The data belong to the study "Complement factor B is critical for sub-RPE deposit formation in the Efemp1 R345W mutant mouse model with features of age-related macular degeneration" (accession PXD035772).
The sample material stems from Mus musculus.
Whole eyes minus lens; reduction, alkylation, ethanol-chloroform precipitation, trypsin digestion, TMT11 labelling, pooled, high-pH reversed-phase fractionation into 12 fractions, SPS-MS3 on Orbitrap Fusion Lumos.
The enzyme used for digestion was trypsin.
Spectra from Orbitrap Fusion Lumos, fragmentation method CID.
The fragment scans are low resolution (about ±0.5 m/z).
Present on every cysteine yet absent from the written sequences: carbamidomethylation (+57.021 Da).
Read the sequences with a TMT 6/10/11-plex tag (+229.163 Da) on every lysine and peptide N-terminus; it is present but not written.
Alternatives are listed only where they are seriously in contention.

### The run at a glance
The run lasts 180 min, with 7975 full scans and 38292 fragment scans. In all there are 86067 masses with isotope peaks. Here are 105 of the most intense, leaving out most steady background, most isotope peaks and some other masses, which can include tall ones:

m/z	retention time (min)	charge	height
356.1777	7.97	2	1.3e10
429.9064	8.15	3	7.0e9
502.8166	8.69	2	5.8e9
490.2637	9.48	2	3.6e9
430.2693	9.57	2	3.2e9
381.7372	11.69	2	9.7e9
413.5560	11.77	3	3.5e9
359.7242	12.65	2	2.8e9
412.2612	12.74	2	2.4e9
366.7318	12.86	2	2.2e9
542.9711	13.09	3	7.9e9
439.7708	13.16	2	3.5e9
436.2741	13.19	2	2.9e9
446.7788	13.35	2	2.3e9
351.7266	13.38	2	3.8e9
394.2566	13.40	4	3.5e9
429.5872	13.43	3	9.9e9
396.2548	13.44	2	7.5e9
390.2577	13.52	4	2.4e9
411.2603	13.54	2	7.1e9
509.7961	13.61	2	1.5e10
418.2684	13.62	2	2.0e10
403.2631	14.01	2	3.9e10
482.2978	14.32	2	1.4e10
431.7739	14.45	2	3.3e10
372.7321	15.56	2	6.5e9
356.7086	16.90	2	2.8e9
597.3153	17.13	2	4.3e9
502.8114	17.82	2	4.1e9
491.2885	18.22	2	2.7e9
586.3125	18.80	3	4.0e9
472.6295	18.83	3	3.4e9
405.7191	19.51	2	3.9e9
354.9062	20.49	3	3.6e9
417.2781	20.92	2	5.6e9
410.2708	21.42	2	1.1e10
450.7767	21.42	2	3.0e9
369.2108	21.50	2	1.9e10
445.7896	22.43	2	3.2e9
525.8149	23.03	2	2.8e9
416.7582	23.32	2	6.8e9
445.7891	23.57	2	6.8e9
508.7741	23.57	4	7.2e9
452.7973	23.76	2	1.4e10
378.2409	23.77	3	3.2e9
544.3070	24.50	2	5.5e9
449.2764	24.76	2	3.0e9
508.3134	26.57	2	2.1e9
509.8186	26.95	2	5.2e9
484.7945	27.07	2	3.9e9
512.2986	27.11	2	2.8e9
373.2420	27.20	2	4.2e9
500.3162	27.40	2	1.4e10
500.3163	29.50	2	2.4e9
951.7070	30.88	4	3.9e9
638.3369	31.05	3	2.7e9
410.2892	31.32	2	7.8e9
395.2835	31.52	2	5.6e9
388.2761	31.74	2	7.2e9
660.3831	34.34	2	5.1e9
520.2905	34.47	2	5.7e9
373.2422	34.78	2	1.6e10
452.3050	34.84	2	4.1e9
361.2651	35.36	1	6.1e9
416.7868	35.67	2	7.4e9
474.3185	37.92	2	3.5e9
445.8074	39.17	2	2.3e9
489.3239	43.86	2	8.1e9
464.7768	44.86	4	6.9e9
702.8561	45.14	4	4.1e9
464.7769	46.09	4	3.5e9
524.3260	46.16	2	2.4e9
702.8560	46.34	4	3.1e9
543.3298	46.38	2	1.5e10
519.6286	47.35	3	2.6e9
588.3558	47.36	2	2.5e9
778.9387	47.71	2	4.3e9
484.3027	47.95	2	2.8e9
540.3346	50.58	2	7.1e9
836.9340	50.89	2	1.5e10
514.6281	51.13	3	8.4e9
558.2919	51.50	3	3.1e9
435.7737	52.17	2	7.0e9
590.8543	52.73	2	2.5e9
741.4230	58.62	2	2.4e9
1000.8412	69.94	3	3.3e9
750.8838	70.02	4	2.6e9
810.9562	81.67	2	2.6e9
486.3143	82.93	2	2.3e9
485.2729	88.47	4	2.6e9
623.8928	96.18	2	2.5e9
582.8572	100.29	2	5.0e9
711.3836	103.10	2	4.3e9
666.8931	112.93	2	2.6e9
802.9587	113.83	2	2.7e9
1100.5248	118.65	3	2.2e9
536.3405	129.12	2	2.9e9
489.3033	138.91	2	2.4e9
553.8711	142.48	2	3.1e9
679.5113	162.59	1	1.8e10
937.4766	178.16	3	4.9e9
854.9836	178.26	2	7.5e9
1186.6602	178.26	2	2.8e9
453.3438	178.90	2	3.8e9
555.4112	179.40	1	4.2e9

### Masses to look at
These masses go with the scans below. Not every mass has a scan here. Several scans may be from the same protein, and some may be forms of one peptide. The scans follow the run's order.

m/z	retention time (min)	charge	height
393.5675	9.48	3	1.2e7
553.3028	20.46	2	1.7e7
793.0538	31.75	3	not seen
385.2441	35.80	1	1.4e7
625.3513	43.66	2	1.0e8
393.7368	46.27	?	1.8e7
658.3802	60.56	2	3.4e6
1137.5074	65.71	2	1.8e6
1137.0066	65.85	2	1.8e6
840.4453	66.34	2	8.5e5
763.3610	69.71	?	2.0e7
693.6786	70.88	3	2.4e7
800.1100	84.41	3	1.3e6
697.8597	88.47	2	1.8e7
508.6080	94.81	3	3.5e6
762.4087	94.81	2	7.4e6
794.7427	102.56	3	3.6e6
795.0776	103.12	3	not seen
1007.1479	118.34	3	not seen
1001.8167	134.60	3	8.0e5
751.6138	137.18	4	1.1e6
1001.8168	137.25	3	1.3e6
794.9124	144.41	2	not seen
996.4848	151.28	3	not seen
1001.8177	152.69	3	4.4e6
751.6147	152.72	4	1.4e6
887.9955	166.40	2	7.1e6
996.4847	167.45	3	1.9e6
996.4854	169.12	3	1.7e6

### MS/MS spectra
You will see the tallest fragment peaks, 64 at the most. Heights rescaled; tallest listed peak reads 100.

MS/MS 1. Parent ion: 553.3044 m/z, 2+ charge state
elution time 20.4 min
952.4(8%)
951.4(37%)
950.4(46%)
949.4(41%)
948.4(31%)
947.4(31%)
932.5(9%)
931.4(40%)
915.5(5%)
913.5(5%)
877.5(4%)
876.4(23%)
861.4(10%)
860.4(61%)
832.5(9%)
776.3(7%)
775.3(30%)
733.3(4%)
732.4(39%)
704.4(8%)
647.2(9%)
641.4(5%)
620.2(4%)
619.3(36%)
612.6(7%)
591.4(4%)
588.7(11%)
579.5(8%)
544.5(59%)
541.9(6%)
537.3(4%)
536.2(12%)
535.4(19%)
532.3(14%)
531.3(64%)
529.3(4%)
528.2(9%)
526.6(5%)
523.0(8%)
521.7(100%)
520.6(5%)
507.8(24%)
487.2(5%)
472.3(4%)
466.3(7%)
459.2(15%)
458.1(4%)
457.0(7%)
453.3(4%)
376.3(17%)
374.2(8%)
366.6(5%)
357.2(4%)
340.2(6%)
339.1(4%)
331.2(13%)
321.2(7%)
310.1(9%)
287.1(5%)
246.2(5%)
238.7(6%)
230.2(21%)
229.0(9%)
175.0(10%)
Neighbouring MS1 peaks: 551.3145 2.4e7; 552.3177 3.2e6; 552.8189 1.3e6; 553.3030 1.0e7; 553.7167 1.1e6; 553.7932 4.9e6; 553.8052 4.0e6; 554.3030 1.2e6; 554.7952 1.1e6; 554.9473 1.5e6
Assignments:
860.4 → b5
544.5 → p-18^2
931.4 → b6
732.4 → b4
619.3 → b3
775.3 → y6
459.2 → b2
331.2 → b1
861.4 → b5+i
175.0 → y1
932.5 → b6+i
229.0 → y2-17
647.2 → y5
374.2 → y3
704.4 → a4
776.3 → y6+i
487.2 → y4
913.5 → b6-18
246.2 → y2
591.4 → a3
733.3 → b4+i
620.2 → b3+i
357.2 → y3-17
Interpretation: TQCLQAR 99%

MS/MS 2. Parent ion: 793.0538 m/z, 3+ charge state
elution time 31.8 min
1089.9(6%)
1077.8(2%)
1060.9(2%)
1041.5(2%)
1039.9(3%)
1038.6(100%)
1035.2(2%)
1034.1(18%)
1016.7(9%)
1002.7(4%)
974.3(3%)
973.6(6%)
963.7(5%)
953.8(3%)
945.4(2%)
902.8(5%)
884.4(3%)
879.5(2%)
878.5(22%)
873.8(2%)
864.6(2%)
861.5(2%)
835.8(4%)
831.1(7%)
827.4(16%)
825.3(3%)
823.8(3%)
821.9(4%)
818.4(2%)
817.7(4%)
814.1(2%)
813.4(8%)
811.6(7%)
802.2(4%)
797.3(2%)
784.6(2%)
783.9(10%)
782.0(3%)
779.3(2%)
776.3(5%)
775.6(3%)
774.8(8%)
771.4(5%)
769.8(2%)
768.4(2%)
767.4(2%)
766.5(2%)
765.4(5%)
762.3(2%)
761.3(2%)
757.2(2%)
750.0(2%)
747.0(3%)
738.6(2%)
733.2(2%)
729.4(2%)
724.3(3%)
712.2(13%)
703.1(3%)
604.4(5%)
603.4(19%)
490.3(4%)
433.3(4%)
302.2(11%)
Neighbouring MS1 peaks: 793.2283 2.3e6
Assignments: nothing assigned
Interpretation: unidentified

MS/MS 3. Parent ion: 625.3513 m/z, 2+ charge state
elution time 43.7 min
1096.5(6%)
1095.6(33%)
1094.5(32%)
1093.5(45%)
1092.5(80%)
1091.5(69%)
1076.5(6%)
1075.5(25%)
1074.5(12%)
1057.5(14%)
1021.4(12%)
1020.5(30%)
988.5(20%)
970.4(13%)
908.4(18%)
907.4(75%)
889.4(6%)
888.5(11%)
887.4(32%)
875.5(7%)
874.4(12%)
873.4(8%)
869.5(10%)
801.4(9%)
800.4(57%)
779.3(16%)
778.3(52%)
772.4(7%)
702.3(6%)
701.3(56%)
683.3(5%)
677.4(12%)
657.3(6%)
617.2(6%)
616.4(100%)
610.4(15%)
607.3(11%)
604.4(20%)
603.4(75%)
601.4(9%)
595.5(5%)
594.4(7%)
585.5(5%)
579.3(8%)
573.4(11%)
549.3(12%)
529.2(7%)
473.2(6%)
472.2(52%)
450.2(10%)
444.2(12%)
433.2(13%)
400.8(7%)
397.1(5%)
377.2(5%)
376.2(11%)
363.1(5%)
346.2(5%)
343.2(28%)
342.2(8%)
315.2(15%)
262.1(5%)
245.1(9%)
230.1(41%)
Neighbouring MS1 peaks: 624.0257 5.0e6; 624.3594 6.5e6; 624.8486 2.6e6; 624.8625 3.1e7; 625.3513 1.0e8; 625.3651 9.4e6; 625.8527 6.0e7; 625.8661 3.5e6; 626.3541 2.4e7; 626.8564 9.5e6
Assignments:
616.4 → p-18^2
907.4 → y8
800.4 → b5
701.3 → b4
472.2 → b2
778.3 → y7
887.4 → b6
343.2 → b1
1075.5 → b8
988.5 → b7
908.4 → y8+i
779.3 → y7+i
315.2 → a1
1057.5 → b8-18
970.4 → b7-18
433.2 → y4-17
549.3 → y5
677.4 → y6
444.2 → a2
888.5 → b6+i
573.4 → b3
450.2 → y4
869.5 → b6-18
801.4 → b5+i
245.1 → y2-17
772.4 → a5
702.3 → b4+i
1076.5 → b8+i
473.2 → b2+i
346.2 → y3-17
363.1 → y3
683.3 → b4-18
262.1 → y2
Interpretation: LETQVSTSR 99%

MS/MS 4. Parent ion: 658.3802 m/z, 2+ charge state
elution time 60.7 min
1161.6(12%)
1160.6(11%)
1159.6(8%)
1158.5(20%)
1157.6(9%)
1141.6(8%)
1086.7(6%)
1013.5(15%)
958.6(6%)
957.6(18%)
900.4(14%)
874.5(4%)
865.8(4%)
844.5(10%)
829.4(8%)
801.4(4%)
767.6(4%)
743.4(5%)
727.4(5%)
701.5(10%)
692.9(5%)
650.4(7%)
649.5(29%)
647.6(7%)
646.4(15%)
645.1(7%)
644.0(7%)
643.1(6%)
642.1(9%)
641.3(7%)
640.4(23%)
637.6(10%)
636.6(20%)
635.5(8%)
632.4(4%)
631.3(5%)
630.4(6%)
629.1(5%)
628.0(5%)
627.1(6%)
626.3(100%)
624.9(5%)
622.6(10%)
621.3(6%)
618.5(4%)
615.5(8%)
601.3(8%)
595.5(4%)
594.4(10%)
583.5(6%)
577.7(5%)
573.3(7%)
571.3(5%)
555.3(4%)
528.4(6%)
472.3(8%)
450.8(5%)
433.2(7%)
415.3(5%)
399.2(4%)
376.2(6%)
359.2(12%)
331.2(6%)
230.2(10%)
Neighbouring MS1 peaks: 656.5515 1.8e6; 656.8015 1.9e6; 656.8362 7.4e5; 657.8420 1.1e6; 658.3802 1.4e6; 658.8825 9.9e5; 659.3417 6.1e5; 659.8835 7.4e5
Assignments:
649.5 → p-18^2
957.6 → y8
1013.5 → b7
900.4 → b6
359.2 → b1
844.5 → y7
701.5 → b4
829.4 → b5
615.5 → y5
472.3 → b2
1141.6 → b8
573.3 → b3
958.6 → y8+i
331.2 → a1
743.4 → y6
399.2 → y3-17
555.3 → b3-18
Interpretation: ELTQQALQR 99%

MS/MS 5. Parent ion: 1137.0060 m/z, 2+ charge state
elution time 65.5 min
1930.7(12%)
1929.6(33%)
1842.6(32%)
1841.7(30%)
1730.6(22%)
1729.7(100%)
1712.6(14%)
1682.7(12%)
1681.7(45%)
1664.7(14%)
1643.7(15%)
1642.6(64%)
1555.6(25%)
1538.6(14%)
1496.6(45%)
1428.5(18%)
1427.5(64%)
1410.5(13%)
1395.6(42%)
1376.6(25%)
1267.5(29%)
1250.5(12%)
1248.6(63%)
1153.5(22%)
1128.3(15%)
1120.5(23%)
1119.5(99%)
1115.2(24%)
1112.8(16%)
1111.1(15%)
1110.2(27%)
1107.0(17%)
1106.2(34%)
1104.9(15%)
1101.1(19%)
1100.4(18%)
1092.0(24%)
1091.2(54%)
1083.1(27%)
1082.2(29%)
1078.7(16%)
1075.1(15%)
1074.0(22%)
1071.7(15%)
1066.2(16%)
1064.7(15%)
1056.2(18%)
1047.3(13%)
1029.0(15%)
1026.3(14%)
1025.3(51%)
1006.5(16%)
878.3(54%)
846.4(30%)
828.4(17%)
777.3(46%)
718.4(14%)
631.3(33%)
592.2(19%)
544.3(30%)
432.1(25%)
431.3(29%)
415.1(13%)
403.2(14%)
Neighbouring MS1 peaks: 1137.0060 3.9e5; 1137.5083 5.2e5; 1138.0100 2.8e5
Assignments:
1729.7 → y14
1427.5 → y11
1642.6 → y13
1248.6 → b9
878.3 → y7
1025.3 → y8
777.3 → y6
1681.7 → b13
1496.6 → b11
1395.6 → b10
1929.6 → y16
631.3 → b4
1841.7 → b14
544.3 → b3
846.4 → b6
431.3 → b2
1267.5 → y10
1555.6 → y12
1120.5 → b8
1730.6 → y14+i
1153.5 → y9
592.2 → y4
1428.5 → y11+i
828.4 → b6-18
1006.5 → b7
1128.3 → p-18^2
1643.7 → y13+i
403.2 → a2
1538.6 → y12-17
718.4 → b5
1712.6 → y14-17
1026.3 → y8+i
1664.7 → b13-17
415.1 → y3-17
1410.5 → y11-17
1930.7 → y16+i
1682.7 → b13+i
1250.5 → y10-17
Interpretation: NSLSSQCNQFTGQCPCR 99%

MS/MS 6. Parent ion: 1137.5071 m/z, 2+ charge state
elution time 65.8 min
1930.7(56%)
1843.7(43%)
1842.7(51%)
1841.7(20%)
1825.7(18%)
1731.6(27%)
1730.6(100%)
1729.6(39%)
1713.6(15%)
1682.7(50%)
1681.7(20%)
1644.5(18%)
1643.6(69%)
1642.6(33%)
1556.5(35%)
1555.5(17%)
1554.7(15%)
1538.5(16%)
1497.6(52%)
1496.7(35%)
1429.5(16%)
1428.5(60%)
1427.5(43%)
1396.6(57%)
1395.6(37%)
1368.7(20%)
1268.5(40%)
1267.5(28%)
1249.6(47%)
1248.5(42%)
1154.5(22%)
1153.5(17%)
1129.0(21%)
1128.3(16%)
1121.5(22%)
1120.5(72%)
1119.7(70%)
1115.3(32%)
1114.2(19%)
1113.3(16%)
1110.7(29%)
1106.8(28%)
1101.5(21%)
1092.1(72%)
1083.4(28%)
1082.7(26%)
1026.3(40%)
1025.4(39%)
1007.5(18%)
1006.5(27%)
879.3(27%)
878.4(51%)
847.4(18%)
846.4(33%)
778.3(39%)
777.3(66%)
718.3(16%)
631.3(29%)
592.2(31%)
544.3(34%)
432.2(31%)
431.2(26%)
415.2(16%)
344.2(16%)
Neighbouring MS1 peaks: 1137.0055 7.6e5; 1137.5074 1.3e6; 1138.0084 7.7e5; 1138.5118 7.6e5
Assignments:
1120.5 → b8
777.3 → y6
1842.7 → y15
878.4 → y7
1427.5 → y11
1843.7 → y15+i
1248.5 → b9
1025.4 → y8
778.3 → y6+i
1729.6 → y14
1395.6 → b10
1496.7 → b11
544.3 → b3
846.4 → b6
1642.6 → y13
432.2 → y3
592.2 → y4
631.3 → b4
1267.5 → y10
879.3 → y7+i
1006.5 → b7
431.2 → b2
1121.5 → b8+i
1841.7 → b14
1681.7 → b13
847.4 → b6+i
1007.5 → b7+i
1825.7 → y15-17
1153.5 → y9
1555.5 → y12
1538.5 → y12-17
344.2 → b1
718.3 → b5
415.2 → y3-17
Interpretation: NSLSSQCNQFTGQCPCR isolated at M+1 95%

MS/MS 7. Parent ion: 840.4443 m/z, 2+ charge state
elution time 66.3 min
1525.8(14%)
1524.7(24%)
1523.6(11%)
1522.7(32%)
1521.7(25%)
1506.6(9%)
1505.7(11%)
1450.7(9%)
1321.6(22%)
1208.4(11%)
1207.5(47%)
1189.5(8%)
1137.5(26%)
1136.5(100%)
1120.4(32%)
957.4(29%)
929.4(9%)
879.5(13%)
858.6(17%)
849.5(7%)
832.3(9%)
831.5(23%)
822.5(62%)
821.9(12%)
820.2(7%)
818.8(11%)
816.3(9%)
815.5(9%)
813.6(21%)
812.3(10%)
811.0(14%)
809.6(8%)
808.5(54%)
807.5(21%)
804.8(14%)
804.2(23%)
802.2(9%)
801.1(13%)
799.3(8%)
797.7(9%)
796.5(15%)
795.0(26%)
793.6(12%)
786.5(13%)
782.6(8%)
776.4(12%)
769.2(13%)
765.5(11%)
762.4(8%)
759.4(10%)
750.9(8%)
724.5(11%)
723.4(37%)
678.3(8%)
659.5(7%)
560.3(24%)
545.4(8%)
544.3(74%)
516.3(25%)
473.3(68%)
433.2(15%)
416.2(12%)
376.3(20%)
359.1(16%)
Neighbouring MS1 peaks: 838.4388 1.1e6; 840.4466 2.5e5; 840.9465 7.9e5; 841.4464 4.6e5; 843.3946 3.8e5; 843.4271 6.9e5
Assignments:
1136.5 → y8
544.3 → b3
473.3 → y2
822.5 → y5
1207.5 → b9
723.4 → y4
1120.4 → b8
957.4 → b7
1137.5 → y8+i
516.3 → a3
560.3 → y3
831.5 → p-18^2
1321.6 → y10
376.3 → y1
359.1 → b1
879.5 → y6
416.2 → b2
1208.4 → b9+i
724.5 → y4+i
929.4 → a7
1189.5 → b9-18
545.4 → b3+i
Interpretation: EGQPCGVYSPK 99%

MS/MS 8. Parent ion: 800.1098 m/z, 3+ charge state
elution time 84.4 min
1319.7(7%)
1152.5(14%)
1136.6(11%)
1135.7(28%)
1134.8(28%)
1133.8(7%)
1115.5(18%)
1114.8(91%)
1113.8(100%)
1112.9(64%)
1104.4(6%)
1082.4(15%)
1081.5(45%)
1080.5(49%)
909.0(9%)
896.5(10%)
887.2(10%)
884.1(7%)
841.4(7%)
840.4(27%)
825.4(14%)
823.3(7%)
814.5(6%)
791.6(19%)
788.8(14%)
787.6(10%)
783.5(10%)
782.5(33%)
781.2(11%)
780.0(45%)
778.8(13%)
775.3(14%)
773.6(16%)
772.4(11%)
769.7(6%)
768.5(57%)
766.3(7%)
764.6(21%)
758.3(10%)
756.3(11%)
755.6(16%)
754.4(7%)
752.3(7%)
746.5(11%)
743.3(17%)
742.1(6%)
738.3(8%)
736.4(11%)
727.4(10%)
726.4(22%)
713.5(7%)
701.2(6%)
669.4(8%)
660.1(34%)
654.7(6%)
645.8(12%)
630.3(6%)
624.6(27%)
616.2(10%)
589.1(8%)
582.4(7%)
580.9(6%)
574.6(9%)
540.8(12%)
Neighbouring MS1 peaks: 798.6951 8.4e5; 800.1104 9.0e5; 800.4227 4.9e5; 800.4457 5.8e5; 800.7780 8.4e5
Assignments: nothing assigned
Interpretation: not identified

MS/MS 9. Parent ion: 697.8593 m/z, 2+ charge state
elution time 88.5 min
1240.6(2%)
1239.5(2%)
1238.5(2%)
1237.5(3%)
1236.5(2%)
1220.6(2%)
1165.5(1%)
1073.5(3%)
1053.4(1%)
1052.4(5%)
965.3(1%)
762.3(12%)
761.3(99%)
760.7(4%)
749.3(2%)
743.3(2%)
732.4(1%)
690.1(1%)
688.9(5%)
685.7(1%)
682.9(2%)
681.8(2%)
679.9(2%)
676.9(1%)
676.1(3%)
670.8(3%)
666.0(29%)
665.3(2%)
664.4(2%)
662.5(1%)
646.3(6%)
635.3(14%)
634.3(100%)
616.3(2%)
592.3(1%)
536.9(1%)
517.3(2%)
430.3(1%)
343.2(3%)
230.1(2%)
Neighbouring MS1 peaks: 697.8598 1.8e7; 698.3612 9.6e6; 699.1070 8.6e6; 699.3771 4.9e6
Assignments:
634.3 → y6
761.3 → b5
635.3 → y6+i
762.3 → b5+i
646.3 → b4
1052.4 → y10
688.9 → p-18^2
343.2 → b1
1073.5 → b9
616.3 → y6-18
1220.6 → b10
743.3 → b5-18
1053.4 → y10+i
Interpretation: LSSEDPSGAFR 99%

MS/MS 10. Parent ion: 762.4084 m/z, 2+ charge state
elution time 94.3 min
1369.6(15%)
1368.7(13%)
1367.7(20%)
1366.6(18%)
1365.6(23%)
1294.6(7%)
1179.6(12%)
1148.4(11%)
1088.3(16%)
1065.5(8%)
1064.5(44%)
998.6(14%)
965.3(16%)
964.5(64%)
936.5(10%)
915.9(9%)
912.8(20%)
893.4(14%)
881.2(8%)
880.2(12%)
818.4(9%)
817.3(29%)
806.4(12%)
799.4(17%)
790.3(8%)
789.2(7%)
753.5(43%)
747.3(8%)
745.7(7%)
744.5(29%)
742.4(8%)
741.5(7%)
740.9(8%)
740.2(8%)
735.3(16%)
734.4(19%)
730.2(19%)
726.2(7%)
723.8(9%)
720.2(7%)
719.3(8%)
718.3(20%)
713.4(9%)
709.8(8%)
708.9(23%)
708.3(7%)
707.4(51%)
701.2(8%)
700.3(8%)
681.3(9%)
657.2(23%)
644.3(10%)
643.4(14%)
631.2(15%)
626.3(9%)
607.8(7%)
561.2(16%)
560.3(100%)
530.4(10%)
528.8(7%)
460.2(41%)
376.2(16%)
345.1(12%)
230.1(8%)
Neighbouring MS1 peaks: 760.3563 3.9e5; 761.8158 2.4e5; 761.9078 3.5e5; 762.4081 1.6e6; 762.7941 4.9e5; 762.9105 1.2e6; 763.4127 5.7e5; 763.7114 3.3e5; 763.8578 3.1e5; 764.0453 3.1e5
Assignments:
560.3 → y3
964.5 → b7
707.4 → y4
1064.5 → y8
753.5 → p-18^2
460.2 → b2
817.3 → b6
718.3 → b5
799.4 → b6-18
965.3 → b7+i
376.2 → y1
561.2 → y3+i
631.2 → b4
893.4 → y6
806.4 → y5
1179.6 → y9
345.1 → b1
1148.4 → b9
818.4 → b6+i
700.3 → b5-18
719.3 → b5+i
1065.5 → y8+i
708.3 → y4+i
Interpretation: DDGNSVFPSK 99%

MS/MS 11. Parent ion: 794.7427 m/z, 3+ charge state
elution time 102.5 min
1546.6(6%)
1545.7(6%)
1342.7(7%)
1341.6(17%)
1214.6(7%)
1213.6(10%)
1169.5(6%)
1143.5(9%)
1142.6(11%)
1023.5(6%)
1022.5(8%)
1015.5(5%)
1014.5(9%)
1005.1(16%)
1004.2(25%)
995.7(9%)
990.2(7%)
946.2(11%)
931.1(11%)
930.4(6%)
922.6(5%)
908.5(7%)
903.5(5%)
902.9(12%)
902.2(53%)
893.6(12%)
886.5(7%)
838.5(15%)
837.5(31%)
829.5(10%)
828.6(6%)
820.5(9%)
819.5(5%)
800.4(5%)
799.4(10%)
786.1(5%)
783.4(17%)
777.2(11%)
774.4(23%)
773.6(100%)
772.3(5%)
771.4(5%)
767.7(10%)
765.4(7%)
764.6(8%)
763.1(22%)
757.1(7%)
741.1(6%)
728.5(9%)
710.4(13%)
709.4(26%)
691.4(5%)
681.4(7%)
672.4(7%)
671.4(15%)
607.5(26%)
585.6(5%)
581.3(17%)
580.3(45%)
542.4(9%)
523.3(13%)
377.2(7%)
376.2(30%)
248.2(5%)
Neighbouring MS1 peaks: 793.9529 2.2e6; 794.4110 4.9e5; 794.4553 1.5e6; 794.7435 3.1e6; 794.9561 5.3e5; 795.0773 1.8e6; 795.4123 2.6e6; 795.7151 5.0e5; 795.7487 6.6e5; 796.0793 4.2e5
Assignments:
773.6 → b13^2
902.2 → b15^2
580.3 → y3
837.5 → y5 or b14^2
376.2 → y1
607.5 → b10^2
709.4 → y4
1004.2 → b17^2 or y17-18^2
581.3 → y3+i
783.4 → y12-18^2
671.4 → b4
710.4 → y4+i
523.3 → y2
1142.6 → b9
1213.6 → b10
799.4 → b6
820.5 → y5-17
728.5 → b5
1014.5 → b8
1143.5 → b9+i
542.4 → b3
1022.5 → y7
764.6 → b13-18^2
908.5 → y6
672.4 → b4+i
886.5 → b7
1214.6 → b10+i
377.2 → y1+i
1023.5 → y7+i
1545.7 → b13
1169.5 → y8
1546.6 → b13+i
930.4 → b16^2
1015.5 → b8+i
691.4 → y4-18
800.4 → b6+i
Interpretation: QLAEGASQQAM(ox)NAQEGFK 99%

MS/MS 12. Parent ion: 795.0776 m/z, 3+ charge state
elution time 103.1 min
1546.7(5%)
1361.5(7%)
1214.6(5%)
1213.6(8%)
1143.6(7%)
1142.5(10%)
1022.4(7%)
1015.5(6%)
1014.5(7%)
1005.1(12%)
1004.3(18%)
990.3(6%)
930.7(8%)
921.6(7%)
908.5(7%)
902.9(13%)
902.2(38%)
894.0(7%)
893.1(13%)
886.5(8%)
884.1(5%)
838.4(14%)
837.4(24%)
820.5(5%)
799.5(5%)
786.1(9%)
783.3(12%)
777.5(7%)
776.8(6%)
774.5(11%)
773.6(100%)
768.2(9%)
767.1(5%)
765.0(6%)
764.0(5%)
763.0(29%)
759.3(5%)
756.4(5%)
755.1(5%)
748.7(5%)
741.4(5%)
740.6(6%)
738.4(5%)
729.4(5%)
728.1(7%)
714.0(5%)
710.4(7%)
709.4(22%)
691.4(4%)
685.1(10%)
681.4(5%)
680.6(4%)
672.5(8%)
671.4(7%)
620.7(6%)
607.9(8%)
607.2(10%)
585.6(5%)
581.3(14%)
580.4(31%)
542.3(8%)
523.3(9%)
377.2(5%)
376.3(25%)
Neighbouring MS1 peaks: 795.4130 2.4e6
Assignments:
773.6 → b13^2
902.2 → b15^2
580.4 → y3
376.3 → y1
837.4 → y5
709.4 → y4
1004.3 → b17^2 or y17-18^2
581.3 → y3+i
838.4 → y5+i
893.1 → b15-18^2
783.3 → y12-18^2
607.2 → b10^2
685.1 → y10^2
1142.5 → b9
523.3 → y2
542.3 → b3
1213.6 → b10
886.5 → b7
671.4 → b4
1014.5 → b8
1143.6 → b9+i
1022.4 → y7
908.5 → y6
620.7 → y9^2
799.5 → b6
820.5 → y5-17
377.2 → y1+i
1214.6 → b10+i
691.4 → y4-18
Interpretation: QLAEGASQQAM(ox)NAQEGFK isolated at M+1 90%

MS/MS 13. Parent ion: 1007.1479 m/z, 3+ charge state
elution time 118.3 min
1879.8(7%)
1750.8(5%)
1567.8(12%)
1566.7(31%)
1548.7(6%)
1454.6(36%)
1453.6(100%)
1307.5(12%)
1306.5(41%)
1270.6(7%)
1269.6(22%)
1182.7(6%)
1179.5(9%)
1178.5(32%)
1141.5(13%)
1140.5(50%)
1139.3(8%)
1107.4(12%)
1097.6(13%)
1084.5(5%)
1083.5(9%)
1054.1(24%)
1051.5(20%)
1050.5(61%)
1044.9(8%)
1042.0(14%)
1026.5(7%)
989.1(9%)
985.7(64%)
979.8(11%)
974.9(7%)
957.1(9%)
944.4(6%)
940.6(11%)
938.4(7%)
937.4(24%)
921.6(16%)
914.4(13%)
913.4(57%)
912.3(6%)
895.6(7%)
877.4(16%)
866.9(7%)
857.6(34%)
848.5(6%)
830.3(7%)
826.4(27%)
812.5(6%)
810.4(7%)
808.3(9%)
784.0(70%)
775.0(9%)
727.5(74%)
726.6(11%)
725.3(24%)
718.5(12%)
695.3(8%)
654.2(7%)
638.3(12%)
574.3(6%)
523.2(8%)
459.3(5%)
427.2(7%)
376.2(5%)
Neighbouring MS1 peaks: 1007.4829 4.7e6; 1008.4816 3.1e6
Assignments: nothing assigned
Interpretation: unidentified

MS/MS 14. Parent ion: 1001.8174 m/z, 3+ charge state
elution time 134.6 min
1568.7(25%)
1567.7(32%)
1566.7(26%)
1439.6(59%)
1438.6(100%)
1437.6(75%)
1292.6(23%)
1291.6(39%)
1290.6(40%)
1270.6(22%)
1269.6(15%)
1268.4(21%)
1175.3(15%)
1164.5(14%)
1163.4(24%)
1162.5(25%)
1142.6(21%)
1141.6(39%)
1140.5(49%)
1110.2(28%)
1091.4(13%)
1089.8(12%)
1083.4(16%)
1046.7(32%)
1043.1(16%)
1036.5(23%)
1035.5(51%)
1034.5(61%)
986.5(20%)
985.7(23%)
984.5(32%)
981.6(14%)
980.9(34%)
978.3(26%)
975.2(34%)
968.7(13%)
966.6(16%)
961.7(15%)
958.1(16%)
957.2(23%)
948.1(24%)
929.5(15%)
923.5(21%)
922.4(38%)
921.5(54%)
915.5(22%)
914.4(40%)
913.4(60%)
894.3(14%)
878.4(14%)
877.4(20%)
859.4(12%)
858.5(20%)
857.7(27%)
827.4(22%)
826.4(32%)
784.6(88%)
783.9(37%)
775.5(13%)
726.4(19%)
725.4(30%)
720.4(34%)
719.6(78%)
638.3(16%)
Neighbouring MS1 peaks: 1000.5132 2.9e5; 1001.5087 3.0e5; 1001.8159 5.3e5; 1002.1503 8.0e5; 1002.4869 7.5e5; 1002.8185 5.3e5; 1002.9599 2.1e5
Assignments:
719.6 → b12^2
1437.6 → b12
1034.5 → b8
913.4 → y6
921.5 → y15^2 or b7
1140.5 → y9
1290.6 → b11
914.4 → y6+i
1291.6 → b11+i
1141.6 → y9+i
783.9 → y13^2
826.4 → y5
725.4 → y4
857.7 → y14^2
1566.7 → y13
1162.5 → b10
948.1 → y16-18^2
957.2 → y16^2
827.4 → y5+i
638.3 → y3
1083.4 → y8
1269.6 → y10
1091.4 → b9
1089.8 → b20^2
Interpretation: MEGGSTEIGAQM(ox)PSLEGGLSTSDM(ox)K 99%

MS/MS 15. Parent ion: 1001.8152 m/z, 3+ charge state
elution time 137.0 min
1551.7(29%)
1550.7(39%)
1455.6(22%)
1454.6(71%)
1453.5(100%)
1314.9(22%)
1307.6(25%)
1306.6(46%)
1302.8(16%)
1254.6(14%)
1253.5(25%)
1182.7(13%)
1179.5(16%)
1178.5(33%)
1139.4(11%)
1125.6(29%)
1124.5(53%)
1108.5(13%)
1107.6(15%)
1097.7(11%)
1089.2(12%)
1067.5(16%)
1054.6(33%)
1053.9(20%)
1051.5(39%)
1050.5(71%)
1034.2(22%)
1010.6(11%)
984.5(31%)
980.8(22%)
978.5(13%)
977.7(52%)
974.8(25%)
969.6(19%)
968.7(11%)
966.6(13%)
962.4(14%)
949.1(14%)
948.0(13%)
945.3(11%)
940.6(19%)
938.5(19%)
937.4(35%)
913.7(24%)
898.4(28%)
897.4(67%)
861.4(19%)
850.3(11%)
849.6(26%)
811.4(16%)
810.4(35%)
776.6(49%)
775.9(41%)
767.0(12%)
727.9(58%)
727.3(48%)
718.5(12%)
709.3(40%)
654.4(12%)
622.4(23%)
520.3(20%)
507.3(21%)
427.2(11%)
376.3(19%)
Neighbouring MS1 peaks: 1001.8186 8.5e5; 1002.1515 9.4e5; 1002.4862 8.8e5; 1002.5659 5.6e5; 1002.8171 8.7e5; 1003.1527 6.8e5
Assignments:
1453.5 → b12
1454.6 → b12+i
1050.5 → b8
897.4 → y6
1124.5 → y9
977.7 → y17^2
727.3 → y12^2 or b12^2
1306.6 → b11
775.9 → y13^2 or b13^2
709.3 → y4
1051.5 → b8+i
1550.7 → y13
937.4 → b7
810.4 → y5
1178.5 → b10
1125.6 → y9+i
1551.7 → y13+i
898.4 → y6+i
849.6 → y14^2
1307.6 → b11+i
1253.5 → y10
913.7 → y15^2
622.4 → y3
1314.9 → b24^2
1034.2 → y18^2
507.3 → y2
1053.9 → b19^2
376.3 → y1
940.6 → b16^2
938.5 → b7+i
811.4 → y5+i
1179.5 → b10+i
1067.5 → y8
1107.6 → b9 or y9-17
1254.6 → y10+i
949.1 → y16^2
1182.7 → b22-18^2
718.5 → b12-18^2 or y12-18^2
767.0 → b13-18^2 or y13-18^2
1097.7 → b20^2
1010.6 → y7
Interpretation: M(ox)EGGSTEIGAQM(ox)PSLEGGLSTSDMK 99%

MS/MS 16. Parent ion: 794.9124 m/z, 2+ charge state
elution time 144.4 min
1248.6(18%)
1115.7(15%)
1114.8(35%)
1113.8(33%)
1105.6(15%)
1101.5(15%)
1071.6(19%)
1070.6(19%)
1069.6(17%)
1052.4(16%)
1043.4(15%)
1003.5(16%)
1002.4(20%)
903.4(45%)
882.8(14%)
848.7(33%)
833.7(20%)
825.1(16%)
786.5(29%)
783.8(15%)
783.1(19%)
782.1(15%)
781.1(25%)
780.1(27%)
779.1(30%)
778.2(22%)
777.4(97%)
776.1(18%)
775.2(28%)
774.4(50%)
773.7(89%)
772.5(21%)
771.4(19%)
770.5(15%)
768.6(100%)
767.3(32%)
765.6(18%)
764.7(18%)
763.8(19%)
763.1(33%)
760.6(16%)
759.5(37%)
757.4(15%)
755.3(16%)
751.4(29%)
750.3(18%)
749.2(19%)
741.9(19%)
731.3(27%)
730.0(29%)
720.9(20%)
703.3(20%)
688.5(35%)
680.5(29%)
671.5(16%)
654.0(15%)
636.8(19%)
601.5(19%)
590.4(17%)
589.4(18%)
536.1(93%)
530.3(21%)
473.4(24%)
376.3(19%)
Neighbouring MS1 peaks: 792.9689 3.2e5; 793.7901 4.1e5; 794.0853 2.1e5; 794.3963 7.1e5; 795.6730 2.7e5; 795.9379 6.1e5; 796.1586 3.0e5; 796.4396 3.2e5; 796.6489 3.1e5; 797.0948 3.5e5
Assignments: nothing assigned
Interpretation: no reliable match

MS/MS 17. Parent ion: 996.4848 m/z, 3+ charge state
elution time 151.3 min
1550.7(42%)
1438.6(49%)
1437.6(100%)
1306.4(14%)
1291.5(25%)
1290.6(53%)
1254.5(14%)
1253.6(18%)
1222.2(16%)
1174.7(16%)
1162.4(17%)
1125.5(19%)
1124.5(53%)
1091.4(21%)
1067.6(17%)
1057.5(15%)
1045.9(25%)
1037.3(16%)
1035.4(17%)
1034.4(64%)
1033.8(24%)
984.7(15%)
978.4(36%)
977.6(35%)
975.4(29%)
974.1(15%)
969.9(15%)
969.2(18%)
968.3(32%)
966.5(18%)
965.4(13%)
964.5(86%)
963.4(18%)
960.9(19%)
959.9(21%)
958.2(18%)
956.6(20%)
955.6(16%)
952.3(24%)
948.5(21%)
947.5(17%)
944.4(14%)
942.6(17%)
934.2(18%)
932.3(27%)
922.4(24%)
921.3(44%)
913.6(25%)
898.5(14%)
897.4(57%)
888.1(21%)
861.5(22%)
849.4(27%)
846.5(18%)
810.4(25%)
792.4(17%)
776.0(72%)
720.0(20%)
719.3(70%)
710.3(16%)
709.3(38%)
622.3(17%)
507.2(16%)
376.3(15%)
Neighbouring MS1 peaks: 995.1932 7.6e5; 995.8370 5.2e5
Relative to scan 15, this peptide measures about 15.99 Da lighter. Shared peaks include scan 15's y6, y8, y9, y10, y13, y14^2, y15^2 and y17^2. Moved by the same mass: scan 15's b7 to 921.3, b8 to 1034.4, b10 to 1162.4, b11 to 1290.6, b12 to 1437.6.
Assignments:
1437.6 → b12
776.0 → y13^2
719.3 → b12^2
1034.4 → b8
897.4 → y6
1290.6 → b11
1124.5 → y9
1438.6 → b12+i
921.3 → b7
1550.7 → y13
709.3 → y4
977.6 → y17^2
849.4 → y14^2
932.3 → b16^2
810.4 → y5
1291.5 → b11+i
1045.9 → b19^2
913.6 → y15^2
922.4 → b7+i
1091.4 → b9
1125.5 → y9+i
1253.6 → y10
792.4 → b6 or y5-18
1035.4 → b8+i
1067.6 → y8
1162.4 → b10
622.3 → y3
710.3 → y4+i
1174.7 → b22-18^2
507.2 → y2
376.3 → y1
1254.5 → y10+i
1306.4 → b24^2
898.5 → y6+i
Interpretation: MEGGSTEIGAQM(ox)PSLEGGLSTSDMK 99%

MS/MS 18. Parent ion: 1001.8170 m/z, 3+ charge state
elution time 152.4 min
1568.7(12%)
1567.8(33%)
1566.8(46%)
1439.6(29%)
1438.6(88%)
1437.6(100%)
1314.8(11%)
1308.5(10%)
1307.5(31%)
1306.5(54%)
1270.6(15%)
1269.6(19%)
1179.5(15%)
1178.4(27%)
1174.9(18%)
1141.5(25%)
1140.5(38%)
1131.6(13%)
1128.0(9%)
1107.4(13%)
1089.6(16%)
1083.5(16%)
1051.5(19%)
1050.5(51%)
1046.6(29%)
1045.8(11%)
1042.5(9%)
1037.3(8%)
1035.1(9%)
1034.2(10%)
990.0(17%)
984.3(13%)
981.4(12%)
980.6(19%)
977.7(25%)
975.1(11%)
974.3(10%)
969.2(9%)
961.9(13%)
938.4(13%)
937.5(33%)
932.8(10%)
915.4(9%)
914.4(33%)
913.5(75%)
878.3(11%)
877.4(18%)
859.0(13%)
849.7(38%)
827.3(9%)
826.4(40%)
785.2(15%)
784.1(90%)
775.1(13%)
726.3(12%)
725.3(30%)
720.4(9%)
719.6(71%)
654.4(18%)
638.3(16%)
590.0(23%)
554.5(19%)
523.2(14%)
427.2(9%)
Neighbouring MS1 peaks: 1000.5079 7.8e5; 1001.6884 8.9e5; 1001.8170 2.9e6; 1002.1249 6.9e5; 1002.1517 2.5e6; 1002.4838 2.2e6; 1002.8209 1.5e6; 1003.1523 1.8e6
Same precursor as scan 14, but 18 min later. A modification may sit on another residue here, which would move the fragments between the two sites. Shared peaks include scan 14's y3, y4, y5, y8, y9, y10, y13 and y13^2.
Assignments:
1437.6 → b12
784.1 → y13^2
1438.6 → b12+i
913.5 → y15^2 or y6
719.6 → b12^2
1306.5 → b11
1050.5 → b8
1566.8 → y13
826.4 → y5
849.7 → y14^2
1140.5 → y9
1567.8 → y13+i
937.5 → b7
1307.5 → b11+i
725.3 → y4
1178.4 → b10
1141.5 → y9+i
977.7 → y17^2
980.6 → b18-18^2
1269.6 → y10
1051.5 → b8+i
1089.6 → b20^2 or y19-18^2
1083.5 → y8
638.3 → y3
1270.6 → y10+i
1179.5 → b10+i
523.2 → y2
938.4 → b7+i
1107.4 → b9
859.0 → b15-18^2
726.3 → y4+i
1314.8 → b24^2
1034.2 → y18^2
827.3 → y5+i
Interpretation: M(ox)EGGSTEIGAQMPSLEGGLSTSDM(ox)K 99%

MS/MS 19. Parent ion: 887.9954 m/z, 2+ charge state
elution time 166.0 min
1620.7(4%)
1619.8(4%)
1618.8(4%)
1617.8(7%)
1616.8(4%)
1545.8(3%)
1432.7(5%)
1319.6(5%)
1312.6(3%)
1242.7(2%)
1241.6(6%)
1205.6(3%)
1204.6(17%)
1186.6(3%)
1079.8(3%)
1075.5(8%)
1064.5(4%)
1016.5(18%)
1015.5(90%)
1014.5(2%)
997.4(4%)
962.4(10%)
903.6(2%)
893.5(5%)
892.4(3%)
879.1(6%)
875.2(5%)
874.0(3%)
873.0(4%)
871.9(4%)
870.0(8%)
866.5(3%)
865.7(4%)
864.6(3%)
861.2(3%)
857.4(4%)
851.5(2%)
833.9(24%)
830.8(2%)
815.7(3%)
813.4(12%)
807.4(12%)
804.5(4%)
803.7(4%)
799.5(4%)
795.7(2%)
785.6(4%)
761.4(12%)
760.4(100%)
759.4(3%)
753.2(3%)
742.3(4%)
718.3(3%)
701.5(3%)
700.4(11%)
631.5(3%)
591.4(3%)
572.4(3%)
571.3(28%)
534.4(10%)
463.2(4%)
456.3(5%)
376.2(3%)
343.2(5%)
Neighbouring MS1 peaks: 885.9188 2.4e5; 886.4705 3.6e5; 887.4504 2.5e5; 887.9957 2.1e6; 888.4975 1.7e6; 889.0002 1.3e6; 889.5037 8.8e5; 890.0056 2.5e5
Assignments:
760.4 → y5
1015.5 → b7
571.3 → b3
1016.5 → b7+i
1204.6 → y9
761.4 → y5+i
813.4 → b5
700.4 → b4
962.4 → y7
534.4 → y3
1075.5 → y8
879.1 → p-18^2
1241.6 → b9
1319.6 → y10
1432.7 → y11
456.3 → b2
343.2 → b1
997.4 → b7-18
742.3 → y5-18
785.6 → a5
857.4 → y6-18
463.2 → y2
1205.6 → y9+i
572.4 → b3+i
376.2 → y1
1186.6 → y9-18
701.5 → b4+i
1312.6 → b10
1242.7 → b9+i
Interpretation: LLDELSDPEASK 99%

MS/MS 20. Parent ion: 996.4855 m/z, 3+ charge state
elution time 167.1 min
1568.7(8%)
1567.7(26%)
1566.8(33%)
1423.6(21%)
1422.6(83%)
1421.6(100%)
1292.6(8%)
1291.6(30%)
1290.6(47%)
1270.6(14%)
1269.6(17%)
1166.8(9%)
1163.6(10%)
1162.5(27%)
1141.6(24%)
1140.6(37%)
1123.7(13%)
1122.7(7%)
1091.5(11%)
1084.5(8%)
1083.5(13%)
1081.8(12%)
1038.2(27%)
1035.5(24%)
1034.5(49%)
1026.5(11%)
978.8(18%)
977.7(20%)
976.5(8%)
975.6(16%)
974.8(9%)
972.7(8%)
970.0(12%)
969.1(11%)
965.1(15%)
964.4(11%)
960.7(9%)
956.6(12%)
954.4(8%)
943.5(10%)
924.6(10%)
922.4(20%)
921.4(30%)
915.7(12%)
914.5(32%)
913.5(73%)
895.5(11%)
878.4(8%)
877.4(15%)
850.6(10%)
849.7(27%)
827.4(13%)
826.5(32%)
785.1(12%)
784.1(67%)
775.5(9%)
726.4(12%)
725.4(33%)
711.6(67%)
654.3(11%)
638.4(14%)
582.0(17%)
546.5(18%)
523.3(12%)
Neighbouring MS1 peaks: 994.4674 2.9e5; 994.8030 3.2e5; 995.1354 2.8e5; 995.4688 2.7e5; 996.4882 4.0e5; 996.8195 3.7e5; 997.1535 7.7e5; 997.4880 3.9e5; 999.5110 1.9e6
Same precursor as scan 17, but 16 min later. A modification may sit on another residue here, which would move the fragments between the two sites. The peaks in common include scan 17's b7, b8, b9, b10, b11, y14^2 and y17^2.
Assignments:
1421.6 → b12
1422.6 → b12+i
913.5 → y6 or y15^2
711.6 → b12^2
784.1 → y13^2
1034.5 → b8
1290.6 → b11
1140.6 → y9
1566.8 → y13
725.4 → y4
826.5 → y5
1291.6 → b11+i
921.4 → b7
849.7 → y14^2
1162.5 → b10
1038.2 → b19^2
1567.7 → y13+i
1035.5 → b8+i
1141.6 → y9+i
922.4 → b7+i
977.7 → y17^2
1269.6 → y10
638.4 → y3
1270.6 → y10+i
1083.5 → y8
827.4 → y5+i
523.3 → y2
1081.8 → b20^2
726.4 → y4+i
1091.5 → b9
1026.5 → y7
1163.6 → b10+i
924.6 → b16^2
1166.8 → b22-18^2
1084.5 → y8+i
972.7 → b18-18^2
1122.7 → y9-18
Interpretation: MEGGSTEIGAQMPSLEGGLSTSDM(ox)K 99%

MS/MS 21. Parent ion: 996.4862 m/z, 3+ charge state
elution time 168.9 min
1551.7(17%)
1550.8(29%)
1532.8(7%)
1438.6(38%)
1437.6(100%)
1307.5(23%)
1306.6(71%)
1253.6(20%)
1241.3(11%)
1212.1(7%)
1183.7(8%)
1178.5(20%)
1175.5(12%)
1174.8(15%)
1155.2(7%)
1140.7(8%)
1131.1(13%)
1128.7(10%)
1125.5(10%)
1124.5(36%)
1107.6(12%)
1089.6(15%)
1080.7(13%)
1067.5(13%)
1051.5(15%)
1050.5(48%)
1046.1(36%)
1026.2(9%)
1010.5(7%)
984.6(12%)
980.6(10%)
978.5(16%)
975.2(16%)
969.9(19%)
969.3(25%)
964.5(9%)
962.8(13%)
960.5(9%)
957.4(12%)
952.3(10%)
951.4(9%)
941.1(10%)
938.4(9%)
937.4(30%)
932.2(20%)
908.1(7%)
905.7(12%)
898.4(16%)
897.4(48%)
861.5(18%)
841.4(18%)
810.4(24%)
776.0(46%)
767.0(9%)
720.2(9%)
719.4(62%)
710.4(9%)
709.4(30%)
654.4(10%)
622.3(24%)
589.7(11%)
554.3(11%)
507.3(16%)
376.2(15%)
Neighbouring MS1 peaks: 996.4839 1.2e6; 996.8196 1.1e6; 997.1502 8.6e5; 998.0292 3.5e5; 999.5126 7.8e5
Same precursor as scan 17, but 18 min later. A modification may sit on another residue here, which would move the fragments between the two sites. Recurring here: that scan's y4, y5, y6, y8, y9, y10, y13 and y13^2.
Assignments:
1437.6 → b12
719.4 → b12^2
1050.5 → b8
897.4 → y6
776.0 → y13^2
1438.6 → b12+i
1124.5 → y9
1046.1 → b19^2
937.4 → b7
709.4 → y4
1550.8 → y13
810.4 → y5
622.3 → y3
1178.5 → b10
1253.6 → y10
969.9 → y17^2
841.4 → y14^2
1551.7 → y13+i
507.3 → y2
898.4 → y6+i
1051.5 → b8+i
1089.6 → b20^2 or b9-18
376.2 → y1
1067.5 → y8
1080.7 → b20-18^2
1131.1 → b21-18^2
1107.6 → b9 or y9-17
905.7 → y15^2
1241.3 → b23^2
1125.5 → y9+i
941.1 → y16^2
980.6 → b18-18^2
710.4 → y4+i
1026.2 → y18^2
938.4 → b7+i
767.0 → y13-18^2
1183.7 → b22^2
1532.8 → y13-18
1010.5 → y7
Interpretation: M(ox)EGGSTEIGAQMPSLEGGLSTSDMK 99%

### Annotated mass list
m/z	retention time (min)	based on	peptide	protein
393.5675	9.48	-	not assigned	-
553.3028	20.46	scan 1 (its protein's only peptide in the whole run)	TQCLQAR	Hk3 (rests on one peptide)
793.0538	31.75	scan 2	not assigned	-
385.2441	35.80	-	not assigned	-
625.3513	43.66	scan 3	LETQVSTSR	Lamb3
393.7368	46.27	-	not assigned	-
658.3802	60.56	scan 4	ELTQQALQR	Pard3b
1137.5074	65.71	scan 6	NSLSSQCNQFTGQCPCR isolated at M+1	Lamb3
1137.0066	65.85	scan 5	NSLSSQCNQFTGQCPCR	Lamb3
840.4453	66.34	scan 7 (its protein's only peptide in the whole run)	EGQPCGVYSPK	Igfbp6 (rests on one peptide)
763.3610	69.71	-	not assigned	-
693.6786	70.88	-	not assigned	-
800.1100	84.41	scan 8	not assigned	-
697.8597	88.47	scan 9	LSSEDPSGAFR	Lamb3
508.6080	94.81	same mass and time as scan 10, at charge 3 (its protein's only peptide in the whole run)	DDGNSVFPSK	Hcn1 (rests on one peptide)
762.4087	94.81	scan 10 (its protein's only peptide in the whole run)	DDGNSVFPSK	Hcn1 (rests on one peptide)
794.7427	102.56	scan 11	QLAEGASQQAM(ox)NAQEGFK	Lamb3
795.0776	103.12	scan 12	QLAEGASQQAM(ox)NAQEGFK isolated at M+1	Lamb3
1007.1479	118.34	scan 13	not assigned	-
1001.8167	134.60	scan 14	MEGGSTEIGAQM(ox)PSLEGGLSTSDM(ox)K	Ahnak
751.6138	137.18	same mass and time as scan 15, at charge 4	M(ox)EGGSTEIGAQM(ox)PSLEGGLSTSDMK	Ahnak
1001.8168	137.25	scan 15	M(ox)EGGSTEIGAQM(ox)PSLEGGLSTSDMK	Ahnak
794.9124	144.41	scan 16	not assigned	-
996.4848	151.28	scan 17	MEGGSTEIGAQM(ox)PSLEGGLSTSDMK	Ahnak
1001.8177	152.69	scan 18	M(ox)EGGSTEIGAQMPSLEGGLSTSDM(ox)K	Ahnak
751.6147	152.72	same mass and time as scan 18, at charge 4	M(ox)EGGSTEIGAQMPSLEGGLSTSDM(ox)K	Ahnak
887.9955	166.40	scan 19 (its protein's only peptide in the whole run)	LLDELSDPEASK	Dmxl2 (rests on one peptide)
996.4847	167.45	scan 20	MEGGSTEIGAQMPSLEGGLSTSDM(ox)K	Ahnak
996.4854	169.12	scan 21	M(ox)EGGSTEIGAQMPSLEGGLSTSDMK	Ahnak

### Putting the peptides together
- Scans 3, 5, 6, 9, 11 and 12: 4 peptides of Laminin subunit beta-3 (Lamb3, Q61087). These scans cover residues 484-500, 703-713, 866-874 and 1058-1075 of its 1168 residues.